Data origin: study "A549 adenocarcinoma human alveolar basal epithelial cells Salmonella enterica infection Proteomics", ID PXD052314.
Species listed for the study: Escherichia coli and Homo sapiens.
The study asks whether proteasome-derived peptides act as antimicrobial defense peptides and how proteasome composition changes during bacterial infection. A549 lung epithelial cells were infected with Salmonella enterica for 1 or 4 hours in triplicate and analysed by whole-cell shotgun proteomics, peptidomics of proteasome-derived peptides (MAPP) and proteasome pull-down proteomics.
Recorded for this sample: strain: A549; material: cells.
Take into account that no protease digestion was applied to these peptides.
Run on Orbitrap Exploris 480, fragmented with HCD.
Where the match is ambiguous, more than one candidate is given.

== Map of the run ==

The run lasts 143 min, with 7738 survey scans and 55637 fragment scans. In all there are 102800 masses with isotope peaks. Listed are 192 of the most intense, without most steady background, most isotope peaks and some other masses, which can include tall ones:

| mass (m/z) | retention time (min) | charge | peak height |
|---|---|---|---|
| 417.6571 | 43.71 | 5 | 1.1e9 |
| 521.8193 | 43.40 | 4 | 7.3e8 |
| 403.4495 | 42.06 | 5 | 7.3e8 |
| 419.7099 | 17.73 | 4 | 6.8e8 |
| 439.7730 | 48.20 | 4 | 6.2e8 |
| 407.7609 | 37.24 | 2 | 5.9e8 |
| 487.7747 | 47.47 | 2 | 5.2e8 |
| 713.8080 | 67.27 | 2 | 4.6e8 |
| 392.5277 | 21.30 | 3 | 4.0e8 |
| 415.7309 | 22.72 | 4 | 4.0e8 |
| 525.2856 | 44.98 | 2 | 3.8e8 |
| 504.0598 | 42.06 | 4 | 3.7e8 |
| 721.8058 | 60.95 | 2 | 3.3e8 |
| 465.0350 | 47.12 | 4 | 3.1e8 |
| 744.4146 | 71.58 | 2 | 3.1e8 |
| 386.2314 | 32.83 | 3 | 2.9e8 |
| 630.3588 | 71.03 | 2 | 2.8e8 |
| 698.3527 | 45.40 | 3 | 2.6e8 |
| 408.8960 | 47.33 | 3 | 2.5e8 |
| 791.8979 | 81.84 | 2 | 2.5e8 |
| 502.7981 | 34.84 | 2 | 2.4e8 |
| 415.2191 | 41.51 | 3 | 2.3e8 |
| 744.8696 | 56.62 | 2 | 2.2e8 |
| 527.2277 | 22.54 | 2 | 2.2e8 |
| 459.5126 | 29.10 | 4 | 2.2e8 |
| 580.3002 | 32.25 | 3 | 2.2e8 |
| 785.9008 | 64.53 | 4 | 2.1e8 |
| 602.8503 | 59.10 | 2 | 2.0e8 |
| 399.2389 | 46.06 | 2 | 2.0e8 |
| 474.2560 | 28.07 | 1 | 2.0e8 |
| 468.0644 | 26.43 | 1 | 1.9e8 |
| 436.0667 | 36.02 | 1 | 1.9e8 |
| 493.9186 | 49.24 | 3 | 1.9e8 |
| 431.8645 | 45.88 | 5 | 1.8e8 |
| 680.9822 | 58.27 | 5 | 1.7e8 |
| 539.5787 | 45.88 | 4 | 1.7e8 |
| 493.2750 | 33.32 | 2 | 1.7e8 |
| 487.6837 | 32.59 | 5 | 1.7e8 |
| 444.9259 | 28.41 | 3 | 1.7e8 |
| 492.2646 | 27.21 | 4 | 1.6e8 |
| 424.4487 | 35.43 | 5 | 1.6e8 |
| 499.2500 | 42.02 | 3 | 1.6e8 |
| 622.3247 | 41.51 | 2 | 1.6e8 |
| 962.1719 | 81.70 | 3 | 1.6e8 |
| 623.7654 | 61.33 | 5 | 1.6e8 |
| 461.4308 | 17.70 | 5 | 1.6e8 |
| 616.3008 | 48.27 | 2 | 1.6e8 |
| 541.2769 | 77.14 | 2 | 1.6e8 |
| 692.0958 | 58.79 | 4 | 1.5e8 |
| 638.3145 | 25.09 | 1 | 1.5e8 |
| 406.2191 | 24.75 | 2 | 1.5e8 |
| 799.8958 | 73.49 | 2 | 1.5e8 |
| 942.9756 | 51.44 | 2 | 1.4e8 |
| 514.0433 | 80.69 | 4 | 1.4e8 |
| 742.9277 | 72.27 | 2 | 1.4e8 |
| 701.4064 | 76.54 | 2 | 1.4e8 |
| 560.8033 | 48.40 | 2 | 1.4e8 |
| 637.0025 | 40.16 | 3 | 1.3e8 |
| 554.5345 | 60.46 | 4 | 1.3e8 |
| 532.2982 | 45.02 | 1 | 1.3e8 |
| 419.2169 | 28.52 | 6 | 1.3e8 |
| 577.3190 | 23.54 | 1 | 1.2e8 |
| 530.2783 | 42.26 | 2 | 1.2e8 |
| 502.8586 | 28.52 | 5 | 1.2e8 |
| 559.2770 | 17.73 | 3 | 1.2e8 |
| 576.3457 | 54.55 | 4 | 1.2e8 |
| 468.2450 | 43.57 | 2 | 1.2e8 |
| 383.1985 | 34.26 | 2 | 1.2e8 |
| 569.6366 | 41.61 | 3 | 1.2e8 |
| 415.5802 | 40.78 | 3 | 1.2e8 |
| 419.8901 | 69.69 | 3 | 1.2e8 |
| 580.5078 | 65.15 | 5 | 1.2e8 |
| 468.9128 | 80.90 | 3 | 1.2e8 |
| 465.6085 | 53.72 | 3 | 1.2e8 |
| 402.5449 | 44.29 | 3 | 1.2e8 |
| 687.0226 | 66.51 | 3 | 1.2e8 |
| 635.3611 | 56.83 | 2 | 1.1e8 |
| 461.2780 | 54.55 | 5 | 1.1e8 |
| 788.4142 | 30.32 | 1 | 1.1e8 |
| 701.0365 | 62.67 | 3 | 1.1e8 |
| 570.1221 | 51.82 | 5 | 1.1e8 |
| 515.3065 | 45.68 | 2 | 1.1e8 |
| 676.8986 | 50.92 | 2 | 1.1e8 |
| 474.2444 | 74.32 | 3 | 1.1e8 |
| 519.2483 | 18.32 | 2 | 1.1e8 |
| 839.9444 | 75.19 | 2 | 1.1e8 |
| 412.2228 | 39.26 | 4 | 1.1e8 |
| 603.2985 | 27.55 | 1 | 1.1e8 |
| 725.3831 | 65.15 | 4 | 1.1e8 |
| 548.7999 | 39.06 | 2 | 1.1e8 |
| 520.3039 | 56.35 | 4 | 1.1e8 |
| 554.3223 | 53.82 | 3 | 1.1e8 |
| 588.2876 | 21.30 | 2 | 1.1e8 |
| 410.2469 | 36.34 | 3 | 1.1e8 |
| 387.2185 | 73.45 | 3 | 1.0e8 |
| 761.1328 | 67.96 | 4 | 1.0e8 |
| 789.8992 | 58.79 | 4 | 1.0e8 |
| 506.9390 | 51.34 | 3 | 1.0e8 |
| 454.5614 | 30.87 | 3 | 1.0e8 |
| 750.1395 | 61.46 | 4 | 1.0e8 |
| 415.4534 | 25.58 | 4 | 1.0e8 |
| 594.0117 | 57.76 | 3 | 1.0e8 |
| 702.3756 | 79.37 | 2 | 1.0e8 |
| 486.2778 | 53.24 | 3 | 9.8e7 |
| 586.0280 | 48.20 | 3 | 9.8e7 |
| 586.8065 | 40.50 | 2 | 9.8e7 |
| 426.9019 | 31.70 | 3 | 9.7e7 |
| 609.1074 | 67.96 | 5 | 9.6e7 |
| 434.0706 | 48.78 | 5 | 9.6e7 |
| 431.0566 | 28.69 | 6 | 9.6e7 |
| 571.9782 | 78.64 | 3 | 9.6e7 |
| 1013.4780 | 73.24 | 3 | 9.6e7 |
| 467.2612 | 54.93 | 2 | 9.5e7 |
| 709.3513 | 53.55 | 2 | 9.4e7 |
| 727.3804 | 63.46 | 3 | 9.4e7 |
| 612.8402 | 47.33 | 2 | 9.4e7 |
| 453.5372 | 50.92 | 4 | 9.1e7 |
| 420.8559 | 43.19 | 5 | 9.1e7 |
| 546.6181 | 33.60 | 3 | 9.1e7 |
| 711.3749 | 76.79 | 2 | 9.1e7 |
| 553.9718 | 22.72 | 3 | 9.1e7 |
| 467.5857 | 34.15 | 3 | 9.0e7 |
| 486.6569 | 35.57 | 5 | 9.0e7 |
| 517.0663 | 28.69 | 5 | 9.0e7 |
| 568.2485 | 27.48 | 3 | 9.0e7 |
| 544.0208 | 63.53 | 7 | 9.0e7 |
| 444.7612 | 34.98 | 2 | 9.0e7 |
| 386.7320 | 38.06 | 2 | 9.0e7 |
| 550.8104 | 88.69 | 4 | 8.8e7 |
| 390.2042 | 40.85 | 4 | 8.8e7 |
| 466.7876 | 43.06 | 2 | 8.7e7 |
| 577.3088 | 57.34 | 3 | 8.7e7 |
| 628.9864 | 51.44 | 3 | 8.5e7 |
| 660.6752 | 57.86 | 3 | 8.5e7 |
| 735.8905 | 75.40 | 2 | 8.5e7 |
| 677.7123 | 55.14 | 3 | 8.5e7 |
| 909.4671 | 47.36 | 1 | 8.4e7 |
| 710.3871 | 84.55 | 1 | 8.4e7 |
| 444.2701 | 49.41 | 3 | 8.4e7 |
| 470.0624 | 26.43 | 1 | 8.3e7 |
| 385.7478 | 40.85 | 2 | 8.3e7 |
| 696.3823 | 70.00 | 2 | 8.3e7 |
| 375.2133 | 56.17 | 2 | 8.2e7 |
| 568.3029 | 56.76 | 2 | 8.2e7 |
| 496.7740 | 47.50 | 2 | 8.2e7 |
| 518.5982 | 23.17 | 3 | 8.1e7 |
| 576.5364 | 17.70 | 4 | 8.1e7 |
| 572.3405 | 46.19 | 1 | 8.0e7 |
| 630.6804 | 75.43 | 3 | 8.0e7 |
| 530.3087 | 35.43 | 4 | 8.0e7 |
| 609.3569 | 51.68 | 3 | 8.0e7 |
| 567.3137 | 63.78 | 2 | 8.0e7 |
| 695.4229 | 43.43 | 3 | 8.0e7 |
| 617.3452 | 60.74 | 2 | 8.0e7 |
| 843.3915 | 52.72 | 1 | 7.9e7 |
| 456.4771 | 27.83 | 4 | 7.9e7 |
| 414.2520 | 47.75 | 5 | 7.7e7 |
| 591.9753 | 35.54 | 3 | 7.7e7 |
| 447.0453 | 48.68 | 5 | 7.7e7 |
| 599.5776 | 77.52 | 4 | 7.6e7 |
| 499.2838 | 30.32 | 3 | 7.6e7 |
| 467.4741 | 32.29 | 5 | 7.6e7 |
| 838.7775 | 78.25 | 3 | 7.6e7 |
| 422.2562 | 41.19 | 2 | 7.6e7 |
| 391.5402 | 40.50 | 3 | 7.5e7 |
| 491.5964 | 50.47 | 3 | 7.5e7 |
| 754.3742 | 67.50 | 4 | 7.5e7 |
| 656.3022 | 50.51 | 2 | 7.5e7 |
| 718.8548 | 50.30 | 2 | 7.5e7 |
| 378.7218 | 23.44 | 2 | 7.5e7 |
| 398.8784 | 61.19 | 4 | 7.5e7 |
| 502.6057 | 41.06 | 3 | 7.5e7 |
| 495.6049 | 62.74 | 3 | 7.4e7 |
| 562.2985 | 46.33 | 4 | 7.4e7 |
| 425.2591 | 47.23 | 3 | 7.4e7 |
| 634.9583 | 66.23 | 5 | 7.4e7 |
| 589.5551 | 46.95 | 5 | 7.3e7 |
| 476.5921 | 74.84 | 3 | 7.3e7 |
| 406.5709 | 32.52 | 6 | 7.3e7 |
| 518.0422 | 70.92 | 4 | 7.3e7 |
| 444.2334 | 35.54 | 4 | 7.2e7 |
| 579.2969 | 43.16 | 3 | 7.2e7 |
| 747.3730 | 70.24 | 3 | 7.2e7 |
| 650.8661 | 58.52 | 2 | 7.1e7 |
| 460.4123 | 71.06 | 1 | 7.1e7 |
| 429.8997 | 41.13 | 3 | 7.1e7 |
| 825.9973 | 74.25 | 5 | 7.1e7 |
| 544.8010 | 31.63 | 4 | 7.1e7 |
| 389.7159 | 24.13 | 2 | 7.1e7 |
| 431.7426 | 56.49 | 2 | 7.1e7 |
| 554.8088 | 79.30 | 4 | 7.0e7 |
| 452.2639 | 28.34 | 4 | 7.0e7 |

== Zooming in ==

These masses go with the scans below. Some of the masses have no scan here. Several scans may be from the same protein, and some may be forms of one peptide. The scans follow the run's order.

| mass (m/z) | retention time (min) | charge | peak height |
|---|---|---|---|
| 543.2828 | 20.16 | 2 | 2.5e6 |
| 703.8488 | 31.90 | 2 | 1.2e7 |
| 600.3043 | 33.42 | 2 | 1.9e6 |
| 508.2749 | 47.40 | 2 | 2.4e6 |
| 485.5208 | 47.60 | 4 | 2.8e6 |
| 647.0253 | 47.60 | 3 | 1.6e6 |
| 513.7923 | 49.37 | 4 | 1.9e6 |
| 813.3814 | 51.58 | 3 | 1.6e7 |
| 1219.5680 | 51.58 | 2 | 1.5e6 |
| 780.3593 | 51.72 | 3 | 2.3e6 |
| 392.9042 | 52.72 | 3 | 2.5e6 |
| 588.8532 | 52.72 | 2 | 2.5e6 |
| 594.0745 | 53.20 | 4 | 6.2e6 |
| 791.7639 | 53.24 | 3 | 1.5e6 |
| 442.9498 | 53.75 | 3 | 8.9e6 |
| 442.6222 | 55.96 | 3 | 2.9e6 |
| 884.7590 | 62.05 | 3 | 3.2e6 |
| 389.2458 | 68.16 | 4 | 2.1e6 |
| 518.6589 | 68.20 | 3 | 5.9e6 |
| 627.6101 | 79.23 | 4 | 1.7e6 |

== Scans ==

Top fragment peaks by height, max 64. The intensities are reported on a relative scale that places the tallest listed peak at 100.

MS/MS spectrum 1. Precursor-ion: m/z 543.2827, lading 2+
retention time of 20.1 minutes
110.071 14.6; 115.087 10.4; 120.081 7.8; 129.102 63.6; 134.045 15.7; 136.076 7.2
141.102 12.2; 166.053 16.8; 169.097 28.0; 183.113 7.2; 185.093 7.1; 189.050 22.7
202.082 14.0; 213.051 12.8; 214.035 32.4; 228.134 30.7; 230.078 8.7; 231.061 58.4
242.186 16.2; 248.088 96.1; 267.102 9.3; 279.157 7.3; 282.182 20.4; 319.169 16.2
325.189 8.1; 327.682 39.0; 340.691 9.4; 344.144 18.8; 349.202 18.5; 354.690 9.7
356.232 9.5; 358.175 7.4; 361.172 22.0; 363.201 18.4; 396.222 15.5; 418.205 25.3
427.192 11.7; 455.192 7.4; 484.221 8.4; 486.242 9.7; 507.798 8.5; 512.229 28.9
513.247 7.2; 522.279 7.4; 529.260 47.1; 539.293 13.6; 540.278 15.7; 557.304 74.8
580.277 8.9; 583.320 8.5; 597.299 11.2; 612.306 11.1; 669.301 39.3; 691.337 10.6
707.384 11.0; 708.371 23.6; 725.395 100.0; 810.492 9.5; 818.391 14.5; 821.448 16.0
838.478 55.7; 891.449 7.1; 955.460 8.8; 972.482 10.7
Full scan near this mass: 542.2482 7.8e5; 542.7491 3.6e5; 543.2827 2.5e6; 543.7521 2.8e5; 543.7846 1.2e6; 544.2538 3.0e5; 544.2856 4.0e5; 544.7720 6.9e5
Leading candidate: IKNSNPALND
ID confidence: high
Not ruled out: none found
Protein: Chloride intracellular channel protein 1 (CLIC1, O00299)
Annotated peaks:
* 134.045 = y1
* 141.102 = internal-PA-CO
* 169.097 = internal-PA
* 202.082 = internal-NS
* 228.134 = internal-LN
* 230.078 = y2-H2O
* 231.061 = y2-NH3
* 242.186 = b2
* 248.088 = y2
* 279.157 = b5++
* 282.182 = internal-PAL
* 319.169 = b6-NH3++
* 327.682 = b6++
* 344.144 = y3-NH3
* 354.690 = b7-NH3++
* 356.232 = b3
* 361.172 = y3
* 363.201 = b7++
* 396.222 = internal-NPAL
* 529.260 = y5
* 539.293 = b5-H2O
* 540.278 = b5-NH3
* 557.304 = b5
* 707.384 = b7-H2O
* 708.371 = b7-NH3
* 725.395 = b7
* 821.448 = b8-NH3
* 838.478 = b8
* 972.482 = y9

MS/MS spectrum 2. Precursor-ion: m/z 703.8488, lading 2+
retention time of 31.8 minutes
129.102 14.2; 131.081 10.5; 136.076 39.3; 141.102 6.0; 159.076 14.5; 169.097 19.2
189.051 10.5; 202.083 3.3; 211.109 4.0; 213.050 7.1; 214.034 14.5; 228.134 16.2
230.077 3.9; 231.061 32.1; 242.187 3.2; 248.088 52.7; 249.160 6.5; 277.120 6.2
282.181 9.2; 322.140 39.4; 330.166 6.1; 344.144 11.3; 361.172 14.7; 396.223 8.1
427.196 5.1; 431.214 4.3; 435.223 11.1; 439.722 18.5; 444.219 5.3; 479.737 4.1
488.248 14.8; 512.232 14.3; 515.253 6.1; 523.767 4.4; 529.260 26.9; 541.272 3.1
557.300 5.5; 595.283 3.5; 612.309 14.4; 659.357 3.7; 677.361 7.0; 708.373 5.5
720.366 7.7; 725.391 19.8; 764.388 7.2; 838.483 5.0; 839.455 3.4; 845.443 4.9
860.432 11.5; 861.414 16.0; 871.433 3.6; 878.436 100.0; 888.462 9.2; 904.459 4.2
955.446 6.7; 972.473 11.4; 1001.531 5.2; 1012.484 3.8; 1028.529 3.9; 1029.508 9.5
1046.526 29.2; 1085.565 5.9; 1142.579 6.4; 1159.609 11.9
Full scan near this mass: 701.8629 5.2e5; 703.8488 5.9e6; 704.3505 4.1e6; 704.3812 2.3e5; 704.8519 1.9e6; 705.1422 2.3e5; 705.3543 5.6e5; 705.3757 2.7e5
Compared with scan 1, the neutral mass is about 321.13 Da heavier. Recurring here: scan 1's y2, y3, y5 and y9. Moved by the same mass, divided by the ion's charge: that scan's b3 to 677.361 (b6 here), b5 to 878.436 (b8 here), b5++ to 439.722 (b8++ here), b6++ to 488.248 (b9++ here), b7 to 1046.526 (b10 here).
Leading candidate: SAYIKNSNPALND
ID confidence: high
Not ruled out: none found
Protein: Chloride intracellular channel protein 1 (CLIC1, O00299)
Annotated peaks:
* 131.081 = a2
* 136.076 = imm. Y
* 141.102 = internal-PA-CO
* 159.076 = b2
* 169.097 = internal-PA
* 202.083 = internal-NS
* 228.134 = internal-LN
* 230.077 = y2-H2O
* 231.061 = y2-NH3
* 242.187 = internal-IK
* 248.088 = y2
* 282.181 = internal-PAL
* 322.140 = b3
* 344.144 = y3-NH3
* 361.172 = y3
* 396.223 = internal-NPAL
* 435.223 = b4
* 439.722 = b8++
* 444.219 = internal-KNSN
* 479.737 = b9-NH3++
* 488.248 = b9++
* 512.232 = y5-NH3
* 515.253 = b10-NH3++
* 523.767 = b10++
* 529.260 = y5
* 659.357 = b6-H2O
* 677.361 = b6
* 764.388 = b7
* 860.432 = b8-H2O
* 861.414 = b8-NH3
* 878.436 = b8
* 955.446 = y9-NH3
* 972.473 = y9
* 1029.508 = b10-NH3
* 1046.526 = b10
* 1085.565 = y10
* 1142.579 = b11-NH3
* 1159.609 = b11

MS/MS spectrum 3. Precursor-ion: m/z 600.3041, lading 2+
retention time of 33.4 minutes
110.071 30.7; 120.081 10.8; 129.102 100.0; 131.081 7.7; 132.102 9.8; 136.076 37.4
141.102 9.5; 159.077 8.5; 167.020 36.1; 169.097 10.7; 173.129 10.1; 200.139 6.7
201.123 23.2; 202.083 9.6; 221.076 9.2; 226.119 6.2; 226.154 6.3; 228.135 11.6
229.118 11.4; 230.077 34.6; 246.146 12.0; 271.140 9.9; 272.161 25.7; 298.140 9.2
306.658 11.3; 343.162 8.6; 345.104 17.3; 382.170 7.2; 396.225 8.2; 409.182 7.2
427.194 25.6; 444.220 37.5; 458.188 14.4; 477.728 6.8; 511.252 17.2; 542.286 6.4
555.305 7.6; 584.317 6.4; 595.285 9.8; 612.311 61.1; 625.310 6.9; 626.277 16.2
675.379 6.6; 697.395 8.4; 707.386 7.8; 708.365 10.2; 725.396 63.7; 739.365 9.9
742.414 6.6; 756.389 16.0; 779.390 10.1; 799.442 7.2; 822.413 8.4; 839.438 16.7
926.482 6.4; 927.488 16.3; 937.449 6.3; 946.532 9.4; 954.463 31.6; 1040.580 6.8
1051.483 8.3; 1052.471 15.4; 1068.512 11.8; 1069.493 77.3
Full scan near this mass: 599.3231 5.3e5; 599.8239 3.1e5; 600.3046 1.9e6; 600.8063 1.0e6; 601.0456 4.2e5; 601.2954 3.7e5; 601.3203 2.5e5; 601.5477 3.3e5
Leading candidate: KNSNPALNDNL
ID confidence: high
Not ruled out: none found
Protein: Chloride intracellular channel protein 1 (CLIC1, O00299)
Annotated peaks:
* 132.102 = y1
* 226.119 = b2-NH3
* 228.135 = y2-H2O
* 229.118 = y2-NH3
* 246.146 = y2
* 271.140 = b5++
* 306.658 = b6++
* 343.162 = y3-H2O
* 396.225 = internal-NPAL
* 427.194 = b4-NH3
* 444.220 = b4
* 458.188 = y4-NH3
* 511.252 = internal-PALND
* 584.317 = a6
* 595.285 = b6-NH3
* 612.311 = b6
* 697.395 = a7
* 707.386 = b7-H2O
* 708.365 = b7-NH3
* 725.396 = b7
* 739.365 = y7-NH3
* 756.389 = y7
* 822.413 = b8-NH3
* 839.438 = b8
* 954.463 = b9
* 1051.483 = b10-NH3
* 1068.512 = b10

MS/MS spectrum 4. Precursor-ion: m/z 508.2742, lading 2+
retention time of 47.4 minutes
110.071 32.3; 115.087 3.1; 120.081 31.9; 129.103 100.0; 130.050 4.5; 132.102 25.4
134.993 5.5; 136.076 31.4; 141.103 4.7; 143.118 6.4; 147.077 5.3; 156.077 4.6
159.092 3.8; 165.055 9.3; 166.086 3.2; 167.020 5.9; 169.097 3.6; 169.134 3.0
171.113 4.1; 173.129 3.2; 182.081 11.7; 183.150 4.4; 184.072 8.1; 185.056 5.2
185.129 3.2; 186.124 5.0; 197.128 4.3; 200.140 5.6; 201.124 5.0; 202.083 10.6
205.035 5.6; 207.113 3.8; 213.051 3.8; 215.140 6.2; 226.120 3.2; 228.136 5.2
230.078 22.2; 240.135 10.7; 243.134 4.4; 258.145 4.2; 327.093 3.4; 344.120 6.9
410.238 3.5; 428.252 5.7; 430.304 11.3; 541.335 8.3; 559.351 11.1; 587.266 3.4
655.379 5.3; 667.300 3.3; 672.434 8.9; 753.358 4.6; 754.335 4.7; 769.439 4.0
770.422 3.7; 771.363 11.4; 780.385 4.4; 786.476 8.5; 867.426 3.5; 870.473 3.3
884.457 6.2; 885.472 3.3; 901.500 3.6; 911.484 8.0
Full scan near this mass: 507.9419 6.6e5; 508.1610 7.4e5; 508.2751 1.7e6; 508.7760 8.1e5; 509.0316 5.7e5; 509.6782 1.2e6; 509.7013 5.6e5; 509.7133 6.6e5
Leading candidate: NDNLEKGLL
ID confidence: high
Not ruled out: none found
Protein: Chloride intracellular channel protein 1 (CLIC1, O00299)
Annotated peaks:
* 132.102 = y1
* 202.083 = a2
* 213.051 = b2-NH3
* 230.078 = b2
* 327.093 = b3-NH3
* 344.120 = b3
* 428.252 = internal-LEKG
* 430.304 = y4
* 541.335 = y5-H2O
* 559.351 = y5
* 672.434 = y6
* 753.358 = b7-H2O
* 754.335 = b7-NH3
* 769.439 = y7-NH3
* 771.363 = b7
* 786.476 = y7
* 867.426 = b8-NH3
* 884.457 = b8
* 901.500 = y8

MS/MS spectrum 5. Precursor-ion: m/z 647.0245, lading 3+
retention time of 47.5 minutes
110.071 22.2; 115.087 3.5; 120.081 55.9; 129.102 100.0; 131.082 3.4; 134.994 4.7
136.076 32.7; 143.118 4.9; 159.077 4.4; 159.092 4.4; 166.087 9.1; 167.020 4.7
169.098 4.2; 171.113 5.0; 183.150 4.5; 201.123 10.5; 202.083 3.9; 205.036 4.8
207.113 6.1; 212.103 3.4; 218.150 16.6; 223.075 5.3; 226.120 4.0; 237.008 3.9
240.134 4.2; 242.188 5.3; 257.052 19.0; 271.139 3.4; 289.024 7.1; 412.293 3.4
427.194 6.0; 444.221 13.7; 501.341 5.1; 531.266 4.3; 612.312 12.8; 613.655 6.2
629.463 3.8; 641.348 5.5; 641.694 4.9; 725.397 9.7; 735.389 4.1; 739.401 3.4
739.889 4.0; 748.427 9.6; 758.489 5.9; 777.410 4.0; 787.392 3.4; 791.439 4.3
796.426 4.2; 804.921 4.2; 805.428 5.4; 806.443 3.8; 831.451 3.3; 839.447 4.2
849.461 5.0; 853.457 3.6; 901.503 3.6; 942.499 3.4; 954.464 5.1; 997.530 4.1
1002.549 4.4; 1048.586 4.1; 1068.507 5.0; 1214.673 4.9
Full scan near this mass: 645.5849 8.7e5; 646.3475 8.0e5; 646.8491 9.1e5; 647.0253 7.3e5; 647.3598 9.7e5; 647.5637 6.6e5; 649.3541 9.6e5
Relative to scan 3, this peptide measures about 739.46 Da heavier. The peaks in common include that scan's b4, b5++, b6, b7, b8, b9 and b10.
Leading candidate: KNSNPALNDNLEKGLLKA
ID confidence: high
Not ruled out: none found
Protein: Chloride intracellular channel protein 1 (CLIC1, O00299)
Annotated peaks:
* 201.123 = y2-NH3
* 218.150 = y2
* 226.120 = b2-NH3
* 271.139 = b5++
* 412.293 = internal-KGLL
* 427.194 = b4-NH3
* 444.221 = b4
* 501.341 = y5
* 612.312 = b6
* 641.348 = precursor-NH3+++
* 725.397 = b7
* 748.427 = y14++
* 804.921 = b15++
* 805.428 = b15++ M+1
* 839.447 = b8
* 954.464 = b9
* 1068.507 = b10
* 1214.673 = y11

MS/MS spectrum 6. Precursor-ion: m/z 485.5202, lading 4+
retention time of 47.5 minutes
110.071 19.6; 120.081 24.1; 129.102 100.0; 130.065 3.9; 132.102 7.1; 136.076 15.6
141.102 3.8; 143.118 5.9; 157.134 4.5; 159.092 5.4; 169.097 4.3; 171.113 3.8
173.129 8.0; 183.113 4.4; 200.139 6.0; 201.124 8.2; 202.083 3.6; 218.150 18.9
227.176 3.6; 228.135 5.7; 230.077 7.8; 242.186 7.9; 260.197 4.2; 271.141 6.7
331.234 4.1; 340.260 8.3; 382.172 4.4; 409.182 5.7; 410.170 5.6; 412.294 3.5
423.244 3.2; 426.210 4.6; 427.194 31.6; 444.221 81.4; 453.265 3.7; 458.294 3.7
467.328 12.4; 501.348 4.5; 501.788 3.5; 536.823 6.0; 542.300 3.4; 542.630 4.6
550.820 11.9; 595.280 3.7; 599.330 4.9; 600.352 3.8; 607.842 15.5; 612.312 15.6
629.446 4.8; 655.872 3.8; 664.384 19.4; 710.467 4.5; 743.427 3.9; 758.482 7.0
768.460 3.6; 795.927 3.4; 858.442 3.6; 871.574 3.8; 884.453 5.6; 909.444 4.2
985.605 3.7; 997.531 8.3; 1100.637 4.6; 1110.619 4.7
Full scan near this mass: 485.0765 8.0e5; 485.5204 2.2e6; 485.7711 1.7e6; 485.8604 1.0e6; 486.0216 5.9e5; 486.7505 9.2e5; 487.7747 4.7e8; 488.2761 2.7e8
Same neutral mass as scan 5, in a different charge state and at about the same time. Shared peaks include scan 5's b4, b5++, b6 and y2.
Leading candidate: KNSNPALNDNLEKGLLKA
ID confidence: high
Not ruled out: none found
Protein: Chloride intracellular channel protein 1 (CLIC1, O00299)
Annotated peaks:
* 141.102 = internal-PA-CO
* 143.118 = internal-GL-CO
* 169.097 = internal-PA
* 171.113 = internal-GL
* 200.139 = y2-H2O
* 201.124 = y2-NH3
* 202.083 = internal-NS
* 218.150 = y2
* 227.176 = internal-LL
* 228.135 = internal-LN
* 230.077 = internal-ND
* 242.186 = internal-LK
* 271.141 = b5++
* 331.234 = y3
* 412.294 = internal-KGLL
* 426.210 = b4-H2O
* 427.194 = b4-NH3
* 444.221 = b4
* 550.820 = y10++
* 595.280 = b6-NH3
* 599.330 = y11-NH3++
* 607.842 = y11++
* 612.312 = b6
* 655.872 = y12-NH3++
* 664.384 = y12++
* 758.482 = y7
* 985.605 = y9
* 1100.637 = y10

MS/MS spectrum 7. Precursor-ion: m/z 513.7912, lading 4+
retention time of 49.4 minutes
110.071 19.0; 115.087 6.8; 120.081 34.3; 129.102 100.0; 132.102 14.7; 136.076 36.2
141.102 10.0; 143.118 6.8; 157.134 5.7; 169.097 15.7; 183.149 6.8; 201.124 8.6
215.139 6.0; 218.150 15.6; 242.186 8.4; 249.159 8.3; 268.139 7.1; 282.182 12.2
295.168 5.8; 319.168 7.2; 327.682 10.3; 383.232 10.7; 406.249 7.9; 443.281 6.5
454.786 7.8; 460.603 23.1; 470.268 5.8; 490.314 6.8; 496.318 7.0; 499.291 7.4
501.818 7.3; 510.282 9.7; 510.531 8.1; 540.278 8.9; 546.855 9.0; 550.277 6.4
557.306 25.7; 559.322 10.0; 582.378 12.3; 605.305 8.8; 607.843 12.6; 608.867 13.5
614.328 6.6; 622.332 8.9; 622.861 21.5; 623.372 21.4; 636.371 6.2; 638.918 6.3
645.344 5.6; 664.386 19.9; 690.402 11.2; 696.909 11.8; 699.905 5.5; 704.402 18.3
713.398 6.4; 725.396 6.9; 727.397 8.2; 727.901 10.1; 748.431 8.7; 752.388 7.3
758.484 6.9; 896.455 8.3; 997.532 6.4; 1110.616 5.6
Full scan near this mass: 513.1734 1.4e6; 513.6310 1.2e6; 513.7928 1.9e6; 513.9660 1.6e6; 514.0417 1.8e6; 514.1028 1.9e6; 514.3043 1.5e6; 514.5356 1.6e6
Compared with scan 6, this peptide measures about 113.08 Da heavier. The peaks in common include that scan's y2, y7, y11++ and y12++. Moved by the same mass, divided by the ion's charge: that scan's b4 to 557.306 (b5 here), b5++ to 327.682 (b6++ here), b6 to 725.396 (b7 here).
Leading candidate: IKNSNPALNDNLEKGLLKA
ID confidence: fairly high
Not ruled out: none found
Protein: Chloride intracellular channel protein 1 (CLIC1, O00299)
Annotated peaks:
* 201.124 = y2-NH3
* 218.150 = y2
* 242.186 = b2
* 319.168 = b6-NH3++
* 327.682 = b6++
* 499.291 = y14+++
* 540.278 = b5-NH3
* 557.306 = b5
* 607.843 = y11++
* 664.386 = y12++
* 699.905 = y13++
* 725.396 = b7
* 748.431 = y14++
* 758.484 = y7

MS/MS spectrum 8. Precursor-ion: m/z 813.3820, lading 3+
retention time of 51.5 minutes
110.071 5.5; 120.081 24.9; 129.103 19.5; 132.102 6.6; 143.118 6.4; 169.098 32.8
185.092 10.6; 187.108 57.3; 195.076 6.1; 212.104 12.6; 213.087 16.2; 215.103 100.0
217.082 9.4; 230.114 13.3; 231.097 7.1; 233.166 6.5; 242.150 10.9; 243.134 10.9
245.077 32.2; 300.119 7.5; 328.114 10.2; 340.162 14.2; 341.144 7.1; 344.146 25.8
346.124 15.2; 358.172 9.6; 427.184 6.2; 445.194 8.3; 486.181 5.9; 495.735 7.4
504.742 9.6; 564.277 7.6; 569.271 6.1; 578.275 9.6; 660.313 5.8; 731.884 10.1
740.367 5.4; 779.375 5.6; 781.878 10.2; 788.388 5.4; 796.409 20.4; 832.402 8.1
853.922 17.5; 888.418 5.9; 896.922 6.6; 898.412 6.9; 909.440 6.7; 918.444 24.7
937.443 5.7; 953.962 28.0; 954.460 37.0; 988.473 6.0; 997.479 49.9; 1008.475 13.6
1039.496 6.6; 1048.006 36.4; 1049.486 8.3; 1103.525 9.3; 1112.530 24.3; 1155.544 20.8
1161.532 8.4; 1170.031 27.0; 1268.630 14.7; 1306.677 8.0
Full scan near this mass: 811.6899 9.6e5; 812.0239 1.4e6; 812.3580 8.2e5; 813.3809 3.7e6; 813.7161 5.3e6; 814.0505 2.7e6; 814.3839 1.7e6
Leading candidate: VDETSAEDEGVSQRKFLDGNEL
ID confidence: high
Not ruled out: none found
Protein: Chloride intracellular channel protein 1 (CLIC1, O00299)
Annotated peaks:
* 120.081 = imm. F
* 132.102 = y1
* 187.108 = a2
* 213.087 = internal-ET-H2O
* 215.103 = b2
* 217.082 = internal-DE-CO
* 231.097 = internal-ET
* 243.134 = y2-H2O
* 245.077 = internal-DE
* 328.114 = internal-DET-H2O
* 344.146 = b3
* 346.124 = internal-DET
* 427.184 = b4-H2O
* 445.194 = b4
* 731.884 = y13++
* 796.409 = y14++
* 853.922 = y15++
* 909.440 = y16-H2O++
* 918.444 = y16++
* 953.962 = y17++
* 954.460 = y17++ M+1
* 988.473 = y18-H2O++
* 997.479 = y18++
* 1039.496 = y19-NH3++
* 1048.006 = y19++
* 1103.525 = y20-H2O++
* 1112.530 = y20++
* 1161.532 = y21-NH3++
* 1170.031 = y21++
* 1306.677 = y11

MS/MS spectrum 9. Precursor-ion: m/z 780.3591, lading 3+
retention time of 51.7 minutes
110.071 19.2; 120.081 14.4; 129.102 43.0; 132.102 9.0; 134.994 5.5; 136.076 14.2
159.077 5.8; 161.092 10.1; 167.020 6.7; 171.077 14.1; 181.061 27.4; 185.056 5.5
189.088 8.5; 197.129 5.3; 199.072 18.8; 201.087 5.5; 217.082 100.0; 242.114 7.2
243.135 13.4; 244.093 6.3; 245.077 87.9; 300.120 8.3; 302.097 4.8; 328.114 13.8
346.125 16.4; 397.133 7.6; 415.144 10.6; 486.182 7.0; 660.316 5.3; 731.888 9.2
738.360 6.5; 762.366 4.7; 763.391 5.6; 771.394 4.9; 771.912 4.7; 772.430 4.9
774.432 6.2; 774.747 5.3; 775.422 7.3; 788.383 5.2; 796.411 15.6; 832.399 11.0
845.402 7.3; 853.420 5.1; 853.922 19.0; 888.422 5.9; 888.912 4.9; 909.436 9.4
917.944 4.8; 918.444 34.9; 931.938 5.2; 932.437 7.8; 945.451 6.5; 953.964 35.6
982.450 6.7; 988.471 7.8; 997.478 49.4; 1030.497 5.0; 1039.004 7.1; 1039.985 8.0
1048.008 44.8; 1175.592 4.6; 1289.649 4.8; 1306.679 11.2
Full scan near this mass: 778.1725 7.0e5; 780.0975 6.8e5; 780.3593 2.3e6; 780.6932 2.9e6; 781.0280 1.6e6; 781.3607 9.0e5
Against scan 8, the neutral mass is about 99.07 Da lighter. Recurring here: scan 8's y11, y13++, y14++, y15++, y16++, y17++, y18++ and y19++. Shifted by that mass: scan 8's b3 to 245.077 (b2 here), b4 to 346.125 (b3 here).
Leading candidate: DETSAEDEGVSQRKFLDGNEL
ID confidence: high
Not ruled out: none found
Protein: Chloride intracellular channel protein 1 (CLIC1, O00299)
Annotated peaks:
* 120.081 = imm. F
* 132.102 = y1
* 159.077 = internal-SA
* 161.092 = internal-TS-CO
* 171.077 = internal-TS-H2O
* 189.088 = internal-TS
* 201.087 = internal-AE
* 217.082 = a2
* 243.135 = y2-H2O
* 244.093 = internal-NE
* 245.077 = b2
* 302.097 = internal-DEG
* 328.114 = b3-H2O
* 346.125 = b3
* 415.144 = b4-H2O
* 486.182 = b5-H2O
* 660.316 = y6
* 731.888 = y13++
* 796.411 = y14++
* 845.402 = y15-NH3++
* 853.922 = y15++
* 909.436 = y16-H2O++
* 918.444 = y16++
* 945.451 = y17-NH3++
* 953.964 = y17++
* 988.471 = y18-H2O++
* 997.478 = y18++
* 1039.004 = y19-H2O++
* 1048.008 = y19++
* 1289.649 = y11-NH3
* 1306.679 = y11

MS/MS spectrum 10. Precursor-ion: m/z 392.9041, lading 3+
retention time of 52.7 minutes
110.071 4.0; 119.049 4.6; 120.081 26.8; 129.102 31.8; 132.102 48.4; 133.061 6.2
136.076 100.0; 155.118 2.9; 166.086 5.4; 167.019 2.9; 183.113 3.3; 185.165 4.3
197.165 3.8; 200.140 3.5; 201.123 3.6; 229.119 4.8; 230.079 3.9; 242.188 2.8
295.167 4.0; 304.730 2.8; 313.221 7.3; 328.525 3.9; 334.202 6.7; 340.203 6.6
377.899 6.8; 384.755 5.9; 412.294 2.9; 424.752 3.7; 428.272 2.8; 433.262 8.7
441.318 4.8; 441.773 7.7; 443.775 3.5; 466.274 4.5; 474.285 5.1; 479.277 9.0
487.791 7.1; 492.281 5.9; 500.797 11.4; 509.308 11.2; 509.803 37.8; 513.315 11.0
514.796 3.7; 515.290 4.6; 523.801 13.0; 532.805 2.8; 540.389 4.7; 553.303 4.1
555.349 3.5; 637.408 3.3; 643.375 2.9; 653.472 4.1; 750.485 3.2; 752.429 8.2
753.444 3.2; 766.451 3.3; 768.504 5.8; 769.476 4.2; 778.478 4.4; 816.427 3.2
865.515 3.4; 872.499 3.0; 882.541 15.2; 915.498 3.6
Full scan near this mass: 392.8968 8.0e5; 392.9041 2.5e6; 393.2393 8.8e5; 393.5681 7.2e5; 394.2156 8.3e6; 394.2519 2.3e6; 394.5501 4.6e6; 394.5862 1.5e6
Leading candidate: KALKVLDNYL
ID confidence: high
Not ruled out: none found
Protein: Chloride intracellular channel protein 1 (CLIC1, O00299)
Annotated peaks:
* 132.102 = y1
* 136.076 = imm. Y
* 183.113 = b2-NH3
* 200.140 = b2
* 201.123 = internal-LD-CO
* 229.119 = internal-LD
* 230.079 = internal-DN
* 242.188 = internal-LK
* 295.167 = y2
* 313.221 = b3
* 384.755 = b7++
* 412.294 = internal-ALKV
* 433.262 = b8-NH3++
* 441.318 = b4
* 441.773 = b8++
* 514.796 = b9-NH3++
* 540.389 = b5
* 653.472 = b6
* 750.485 = b7-H2O
* 768.504 = b7
* 865.515 = b8-NH3
* 882.541 = b8

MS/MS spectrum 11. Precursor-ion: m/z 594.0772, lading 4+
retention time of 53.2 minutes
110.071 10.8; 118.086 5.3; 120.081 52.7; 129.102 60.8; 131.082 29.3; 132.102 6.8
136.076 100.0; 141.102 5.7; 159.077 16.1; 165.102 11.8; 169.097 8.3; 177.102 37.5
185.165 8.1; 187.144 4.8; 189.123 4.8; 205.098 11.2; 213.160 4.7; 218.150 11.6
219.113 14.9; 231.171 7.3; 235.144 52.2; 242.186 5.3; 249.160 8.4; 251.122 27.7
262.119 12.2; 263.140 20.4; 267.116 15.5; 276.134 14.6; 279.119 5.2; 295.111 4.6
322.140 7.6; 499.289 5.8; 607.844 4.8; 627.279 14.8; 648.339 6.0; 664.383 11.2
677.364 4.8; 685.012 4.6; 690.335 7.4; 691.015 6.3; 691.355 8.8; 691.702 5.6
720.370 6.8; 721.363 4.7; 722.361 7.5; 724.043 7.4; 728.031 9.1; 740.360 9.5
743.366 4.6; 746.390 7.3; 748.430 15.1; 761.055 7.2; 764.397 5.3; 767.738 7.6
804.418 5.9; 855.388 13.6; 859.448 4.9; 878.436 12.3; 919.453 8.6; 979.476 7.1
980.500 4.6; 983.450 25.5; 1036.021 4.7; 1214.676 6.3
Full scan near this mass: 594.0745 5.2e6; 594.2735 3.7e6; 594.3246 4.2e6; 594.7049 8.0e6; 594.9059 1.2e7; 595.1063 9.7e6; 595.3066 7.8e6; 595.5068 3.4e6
Compared with scan 7, this peptide measures about 321.14 Da heavier. The peaks in common include scan 7's y2, y11++, y12++, y14++ and y14+++. Moved by the same mass: scan 7's b5 to 878.436 (b8 here).
Leading candidate: SAYIKNSNPALNDNLEKGLLKA
ID confidence: fairly high
Not ruled out: none found
Protein: Chloride intracellular channel protein 1 (CLIC1, O00299)
Annotated peaks:
* 131.082 = a2
* 136.076 = imm. Y
* 159.077 = b2
* 218.150 = y2
* 322.140 = b3
* 499.289 = y14+++
* 607.844 = y11++
* 664.383 = y12++
* 677.364 = b6
* 746.390 = b7-H2O
* 748.430 = y14++
* 764.397 = b7
* 878.436 = b8
* 1214.676 = y11

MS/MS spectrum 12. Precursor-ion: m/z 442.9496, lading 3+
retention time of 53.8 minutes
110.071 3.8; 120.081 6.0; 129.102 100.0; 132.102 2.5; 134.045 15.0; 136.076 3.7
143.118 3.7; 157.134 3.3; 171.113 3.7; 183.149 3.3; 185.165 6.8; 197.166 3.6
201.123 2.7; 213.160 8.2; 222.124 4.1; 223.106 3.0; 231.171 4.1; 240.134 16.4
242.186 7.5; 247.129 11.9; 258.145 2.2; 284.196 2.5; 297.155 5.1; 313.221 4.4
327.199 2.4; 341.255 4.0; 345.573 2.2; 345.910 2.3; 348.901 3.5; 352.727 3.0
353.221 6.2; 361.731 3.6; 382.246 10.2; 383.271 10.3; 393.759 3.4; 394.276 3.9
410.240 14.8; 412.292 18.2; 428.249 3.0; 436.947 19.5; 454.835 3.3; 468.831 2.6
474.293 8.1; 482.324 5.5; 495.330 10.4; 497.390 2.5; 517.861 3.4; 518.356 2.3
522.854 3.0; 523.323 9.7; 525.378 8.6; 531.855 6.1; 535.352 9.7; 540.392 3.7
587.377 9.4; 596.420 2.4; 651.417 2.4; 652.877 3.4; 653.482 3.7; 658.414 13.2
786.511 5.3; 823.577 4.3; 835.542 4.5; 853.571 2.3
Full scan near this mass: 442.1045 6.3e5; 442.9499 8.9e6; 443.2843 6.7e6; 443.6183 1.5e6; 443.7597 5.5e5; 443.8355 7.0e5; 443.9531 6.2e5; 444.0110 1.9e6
Leading candidate: EKGLLKALKVLD
ID confidence: high
Not ruled out: none found
Protein: Chloride intracellular channel protein 1 (CLIC1, O00299)
Annotated peaks:
* 134.045 = y1
* 240.134 = b2-H2O
* 247.129 = y2
* 258.145 = b2
* 284.196 = internal-GLL
* 297.155 = b3-H2O
* 313.221 = internal-LKA
* 341.255 = internal-LKV
* 361.731 = b7-H2O++
* 393.759 = y7++
* 410.240 = b4-H2O
* 412.292 = internal-KGLL
* 428.249 = b4
* 436.947 = precursor-H2O+++
* 474.293 = y4
* 482.324 = b9-H2O++
* 523.323 = b5-H2O
* 531.855 = b10-H2O++
* 535.352 = y10++
* 587.377 = y5
* 651.417 = b6-H2O
* 658.414 = y6
* 786.511 = y7
* 835.542 = b8-H2O

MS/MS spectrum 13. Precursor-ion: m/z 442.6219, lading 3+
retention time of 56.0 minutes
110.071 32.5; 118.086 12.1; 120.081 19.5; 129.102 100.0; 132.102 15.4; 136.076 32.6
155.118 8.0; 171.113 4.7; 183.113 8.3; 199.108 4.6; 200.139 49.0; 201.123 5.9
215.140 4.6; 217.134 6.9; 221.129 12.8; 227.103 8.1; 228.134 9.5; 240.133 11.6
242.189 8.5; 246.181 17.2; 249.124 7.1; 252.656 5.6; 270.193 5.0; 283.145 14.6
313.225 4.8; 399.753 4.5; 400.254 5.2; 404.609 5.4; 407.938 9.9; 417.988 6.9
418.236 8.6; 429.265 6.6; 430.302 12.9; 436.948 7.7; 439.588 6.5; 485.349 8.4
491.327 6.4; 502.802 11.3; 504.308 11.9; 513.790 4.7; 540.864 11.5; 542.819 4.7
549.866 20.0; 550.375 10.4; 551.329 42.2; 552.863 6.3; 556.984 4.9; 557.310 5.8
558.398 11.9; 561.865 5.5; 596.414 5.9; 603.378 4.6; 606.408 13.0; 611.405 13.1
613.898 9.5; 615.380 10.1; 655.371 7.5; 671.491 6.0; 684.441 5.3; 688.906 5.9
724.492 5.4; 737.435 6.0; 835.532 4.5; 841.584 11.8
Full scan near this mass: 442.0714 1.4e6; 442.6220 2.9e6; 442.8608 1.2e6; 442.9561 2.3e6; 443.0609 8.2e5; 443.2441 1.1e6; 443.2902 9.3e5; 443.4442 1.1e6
Leading candidate: NLEKGLLKALKV
ID confidence: high
Not ruled out: none found
Protein: Chloride intracellular channel protein 1 (CLIC1, O00299)
Annotated peaks:
* 118.086 = y1
* 200.139 = a2
* 228.134 = b2
* 246.181 = y2
* 313.225 = internal-LKA
* 404.609 = y11+++
* 430.302 = y4
* 436.948 = precursor-NH3+++
* 485.349 = y9++
* 540.864 = y10-H2O++
* 549.866 = y10++
* 558.398 = y5
* 606.408 = y11++
* 655.371 = b6
* 841.584 = y8

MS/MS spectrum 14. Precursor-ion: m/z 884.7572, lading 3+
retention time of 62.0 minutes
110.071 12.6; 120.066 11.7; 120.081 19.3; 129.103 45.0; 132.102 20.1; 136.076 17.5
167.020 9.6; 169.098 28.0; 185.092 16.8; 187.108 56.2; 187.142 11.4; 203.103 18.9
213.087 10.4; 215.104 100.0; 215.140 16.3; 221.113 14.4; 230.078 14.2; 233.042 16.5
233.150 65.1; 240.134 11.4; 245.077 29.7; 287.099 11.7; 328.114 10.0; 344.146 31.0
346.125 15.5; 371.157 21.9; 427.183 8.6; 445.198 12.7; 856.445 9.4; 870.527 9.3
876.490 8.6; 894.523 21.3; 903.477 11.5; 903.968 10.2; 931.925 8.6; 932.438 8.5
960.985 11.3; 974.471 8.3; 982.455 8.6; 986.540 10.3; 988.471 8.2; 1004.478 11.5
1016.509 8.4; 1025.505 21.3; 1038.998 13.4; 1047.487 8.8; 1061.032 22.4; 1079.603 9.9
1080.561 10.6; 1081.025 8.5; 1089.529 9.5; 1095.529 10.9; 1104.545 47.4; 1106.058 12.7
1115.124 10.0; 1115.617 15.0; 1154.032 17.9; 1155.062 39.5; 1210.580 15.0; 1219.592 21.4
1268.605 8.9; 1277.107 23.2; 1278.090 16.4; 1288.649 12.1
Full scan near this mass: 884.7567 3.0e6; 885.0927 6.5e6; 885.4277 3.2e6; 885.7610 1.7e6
Against scan 8, the neutral mass is about 214.13 Da heavier. The peaks in common include scan 8's b2, b3, b4 and y1. Moved by the same mass, divided by the ion's charge: that scan's y14++ to 903.477 (y16++ here), y15++ to 960.985 (y17++ here), y16++ to 1025.505 (y18++ here), y17++ to 1061.032 (y19++ here), y18++ to 1104.545 (y20++ here).
Leading candidate: VDETSAEDEGVSQRKFLDGNELTL
ID confidence: fairly high
Not ruled out: none found
Protein: Chloride intracellular channel protein 1 (CLIC1, O00299)
Annotated peaks:
* 120.081 = imm. F
* 132.102 = y1
* 187.108 = a2
* 215.104 = b2
* 215.140 = y2-H2O
* 233.150 = y2
* 245.077 = internal-DE
* 287.099 = internal-DGN
* 328.114 = internal-DET-H2O
* 344.146 = b3
* 346.125 = internal-DET
* 427.183 = b4-H2O
* 445.198 = b4
* 856.445 = y8-H2O
* 903.477 = y16++
* 960.985 = y17++
* 1016.509 = y18-H2O++
* 1025.505 = y18++
* 1061.032 = y19++
* 1095.529 = y20-H2O++
* 1104.545 = y20++
* 1154.032 = b21++
* 1155.062 = y21++
* 1210.580 = b22++
* 1219.592 = y22++
* 1268.605 = y23-NH3++
* 1277.107 = y23++

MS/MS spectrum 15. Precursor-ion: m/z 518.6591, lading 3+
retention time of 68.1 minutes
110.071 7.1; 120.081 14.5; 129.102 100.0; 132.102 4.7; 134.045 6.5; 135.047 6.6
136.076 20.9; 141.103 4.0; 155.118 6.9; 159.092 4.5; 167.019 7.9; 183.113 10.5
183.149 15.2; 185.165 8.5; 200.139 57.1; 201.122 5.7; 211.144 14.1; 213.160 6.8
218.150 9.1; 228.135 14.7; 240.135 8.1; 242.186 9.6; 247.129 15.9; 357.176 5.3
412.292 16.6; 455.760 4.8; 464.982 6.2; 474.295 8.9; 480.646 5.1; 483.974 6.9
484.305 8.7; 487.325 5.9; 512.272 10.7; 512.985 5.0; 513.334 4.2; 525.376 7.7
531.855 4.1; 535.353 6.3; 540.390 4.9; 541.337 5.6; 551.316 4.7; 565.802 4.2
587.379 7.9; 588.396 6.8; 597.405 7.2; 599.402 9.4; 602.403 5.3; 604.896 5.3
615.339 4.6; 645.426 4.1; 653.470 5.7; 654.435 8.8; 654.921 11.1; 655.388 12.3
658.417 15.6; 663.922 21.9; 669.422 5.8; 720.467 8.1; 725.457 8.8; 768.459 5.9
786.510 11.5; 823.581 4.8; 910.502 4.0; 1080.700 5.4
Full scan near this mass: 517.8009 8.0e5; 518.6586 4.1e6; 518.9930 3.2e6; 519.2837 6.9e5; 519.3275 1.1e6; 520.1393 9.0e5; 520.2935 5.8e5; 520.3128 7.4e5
Relative to scan 12, the neutral mass is about 227.13 Da heavier. Recurring here: that scan's y1, y2, y4, y5, y6, y7 and y10++. Moved by the same mass: scan 12's b4 to 655.388 (b6 here).
Leading candidate: NLEKGLLKALKVLD
ID confidence: high
Not ruled out: none found
Protein: Chloride intracellular channel protein 1 (CLIC1, O00299)
Annotated peaks:
* 134.045 = y1
* 200.139 = a2
* 228.135 = b2
* 247.129 = y2
* 357.176 = b3
* 412.292 = internal-KGLL
* 474.295 = y4
* 480.646 = y13+++
* 484.305 = b9++
* 512.985 = precursor-NH3+++
* 535.353 = y10++
* 587.379 = y5
* 599.402 = y11++
* 604.896 = b11++
* 645.426 = b12-H2O++
* 654.435 = b12++
* 654.921 = y12-H2O++
* 655.388 = b6
* 658.417 = y6
* 663.922 = y12++
* 720.467 = y13++
* 768.459 = b7
* 786.510 = y7

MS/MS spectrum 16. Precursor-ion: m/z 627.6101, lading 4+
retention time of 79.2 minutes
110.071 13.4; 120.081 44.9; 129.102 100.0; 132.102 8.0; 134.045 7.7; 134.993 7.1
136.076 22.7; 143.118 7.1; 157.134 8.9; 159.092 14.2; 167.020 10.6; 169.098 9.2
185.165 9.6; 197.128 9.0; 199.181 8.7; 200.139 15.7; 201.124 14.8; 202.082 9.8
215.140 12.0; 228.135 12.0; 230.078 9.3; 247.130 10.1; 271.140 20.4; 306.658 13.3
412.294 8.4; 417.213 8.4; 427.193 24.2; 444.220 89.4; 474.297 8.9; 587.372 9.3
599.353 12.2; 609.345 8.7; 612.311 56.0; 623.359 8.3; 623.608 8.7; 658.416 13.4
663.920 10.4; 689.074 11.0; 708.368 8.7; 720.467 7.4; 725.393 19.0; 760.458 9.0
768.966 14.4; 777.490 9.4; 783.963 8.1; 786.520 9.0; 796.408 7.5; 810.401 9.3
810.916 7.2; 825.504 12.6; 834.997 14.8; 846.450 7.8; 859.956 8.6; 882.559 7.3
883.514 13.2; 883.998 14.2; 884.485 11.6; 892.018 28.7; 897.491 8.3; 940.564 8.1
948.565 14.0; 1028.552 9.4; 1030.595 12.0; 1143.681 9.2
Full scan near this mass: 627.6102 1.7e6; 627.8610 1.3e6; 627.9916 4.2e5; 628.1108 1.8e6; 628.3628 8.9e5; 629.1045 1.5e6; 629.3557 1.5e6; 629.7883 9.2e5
Relative to scan 6, this peptide measures about 568.36 Da heavier. Shared peaks include that scan's b4, b5++ and b6. Moved by the same mass, divided by the ion's charge: that scan's y2 to 786.520 (y7 here), y10++ to 834.997 (y15++ here), y11++ to 892.018 (y16++ here), y12++ to 948.565 (y17++ here).
Leading candidate: KNSNPALNDNLEKGLLKALKVLD
ID confidence: high
Not ruled out: none found
Protein: Chloride intracellular channel protein 1 (CLIC1, O00299)
Annotated peaks:
* 134.045 = y1
* 169.098 = internal-PA
* 200.139 = internal-KA
* 202.082 = internal-NS
* 228.135 = internal-LN
* 230.078 = internal-ND
* 247.130 = y2
* 271.140 = b5++
* 306.658 = b6++
* 412.294 = internal-KGLL
* 427.193 = b4-NH3
* 444.220 = b4
* 474.297 = y4
* 587.372 = y5
* 612.311 = b6
* 623.359 = precursor-NH3++++
* 623.608 = precursor-NH3++++ M+1
* 658.416 = y6
* 663.920 = y12++
* 708.368 = b7-NH3
* 720.467 = y13++
* 725.393 = b7
* 768.966 = y14-NH3++
* 777.490 = y14++
* 786.520 = y7
* 796.408 = b15-NH3++
* 834.997 = y15++
* 882.559 = y8-NH3
* 883.514 = y16-NH3++
* 892.018 = y16++
* 948.565 = y17++

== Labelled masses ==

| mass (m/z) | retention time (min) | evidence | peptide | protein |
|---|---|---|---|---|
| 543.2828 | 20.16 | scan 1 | IKNSNPALND | CLIC1 |
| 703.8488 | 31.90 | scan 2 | SAYIKNSNPALND | CLIC1 |
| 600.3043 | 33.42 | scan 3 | KNSNPALNDNL | CLIC1 |
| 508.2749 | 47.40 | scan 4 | NDNLEKGLL | CLIC1 |
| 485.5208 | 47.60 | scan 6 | KNSNPALNDNLEKGLLKA | CLIC1 |
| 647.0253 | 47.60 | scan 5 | KNSNPALNDNLEKGLLKA | CLIC1 |
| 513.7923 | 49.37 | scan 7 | IKNSNPALNDNLEKGLLKA | CLIC1 |
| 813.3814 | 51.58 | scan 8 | VDETSAEDEGVSQRKFLDGNEL | CLIC1 |
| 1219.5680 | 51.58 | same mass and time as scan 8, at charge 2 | VDETSAEDEGVSQRKFLDGNEL | CLIC1 |
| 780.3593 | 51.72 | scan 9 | DETSAEDEGVSQRKFLDGNEL | CLIC1 |
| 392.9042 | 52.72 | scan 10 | KALKVLDNYL | CLIC1 |
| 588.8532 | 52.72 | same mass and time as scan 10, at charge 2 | KALKVLDNYL | CLIC1 |
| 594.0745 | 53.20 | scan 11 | SAYIKNSNPALNDNLEKGLLKA | CLIC1 |
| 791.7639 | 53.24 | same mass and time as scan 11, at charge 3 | SAYIKNSNPALNDNLEKGLLKA | CLIC1 |
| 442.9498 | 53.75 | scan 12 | EKGLLKALKVLD | CLIC1 |
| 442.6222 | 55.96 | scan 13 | NLEKGLLKALKV | CLIC1 |
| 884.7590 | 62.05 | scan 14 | VDETSAEDEGVSQRKFLDGNELTL | CLIC1 |
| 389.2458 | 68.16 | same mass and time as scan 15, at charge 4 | NLEKGLLKALKVLD | CLIC1 |
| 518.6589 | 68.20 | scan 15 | NLEKGLLKALKVLD | CLIC1 |
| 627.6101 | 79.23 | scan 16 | KNSNPALNDNLEKGLLKALKVLD | CLIC1 |

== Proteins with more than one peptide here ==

- Scans 1, 2, 3, 4, 5, 6, 7, 8, 9, 10, 11, 12, 13, 14, 15 and 16: 15 peptides of Chloride intracellular channel protein 1 (CLIC1, O00299). These scans cover residues 115-144 and 152-175 of its 241 residues.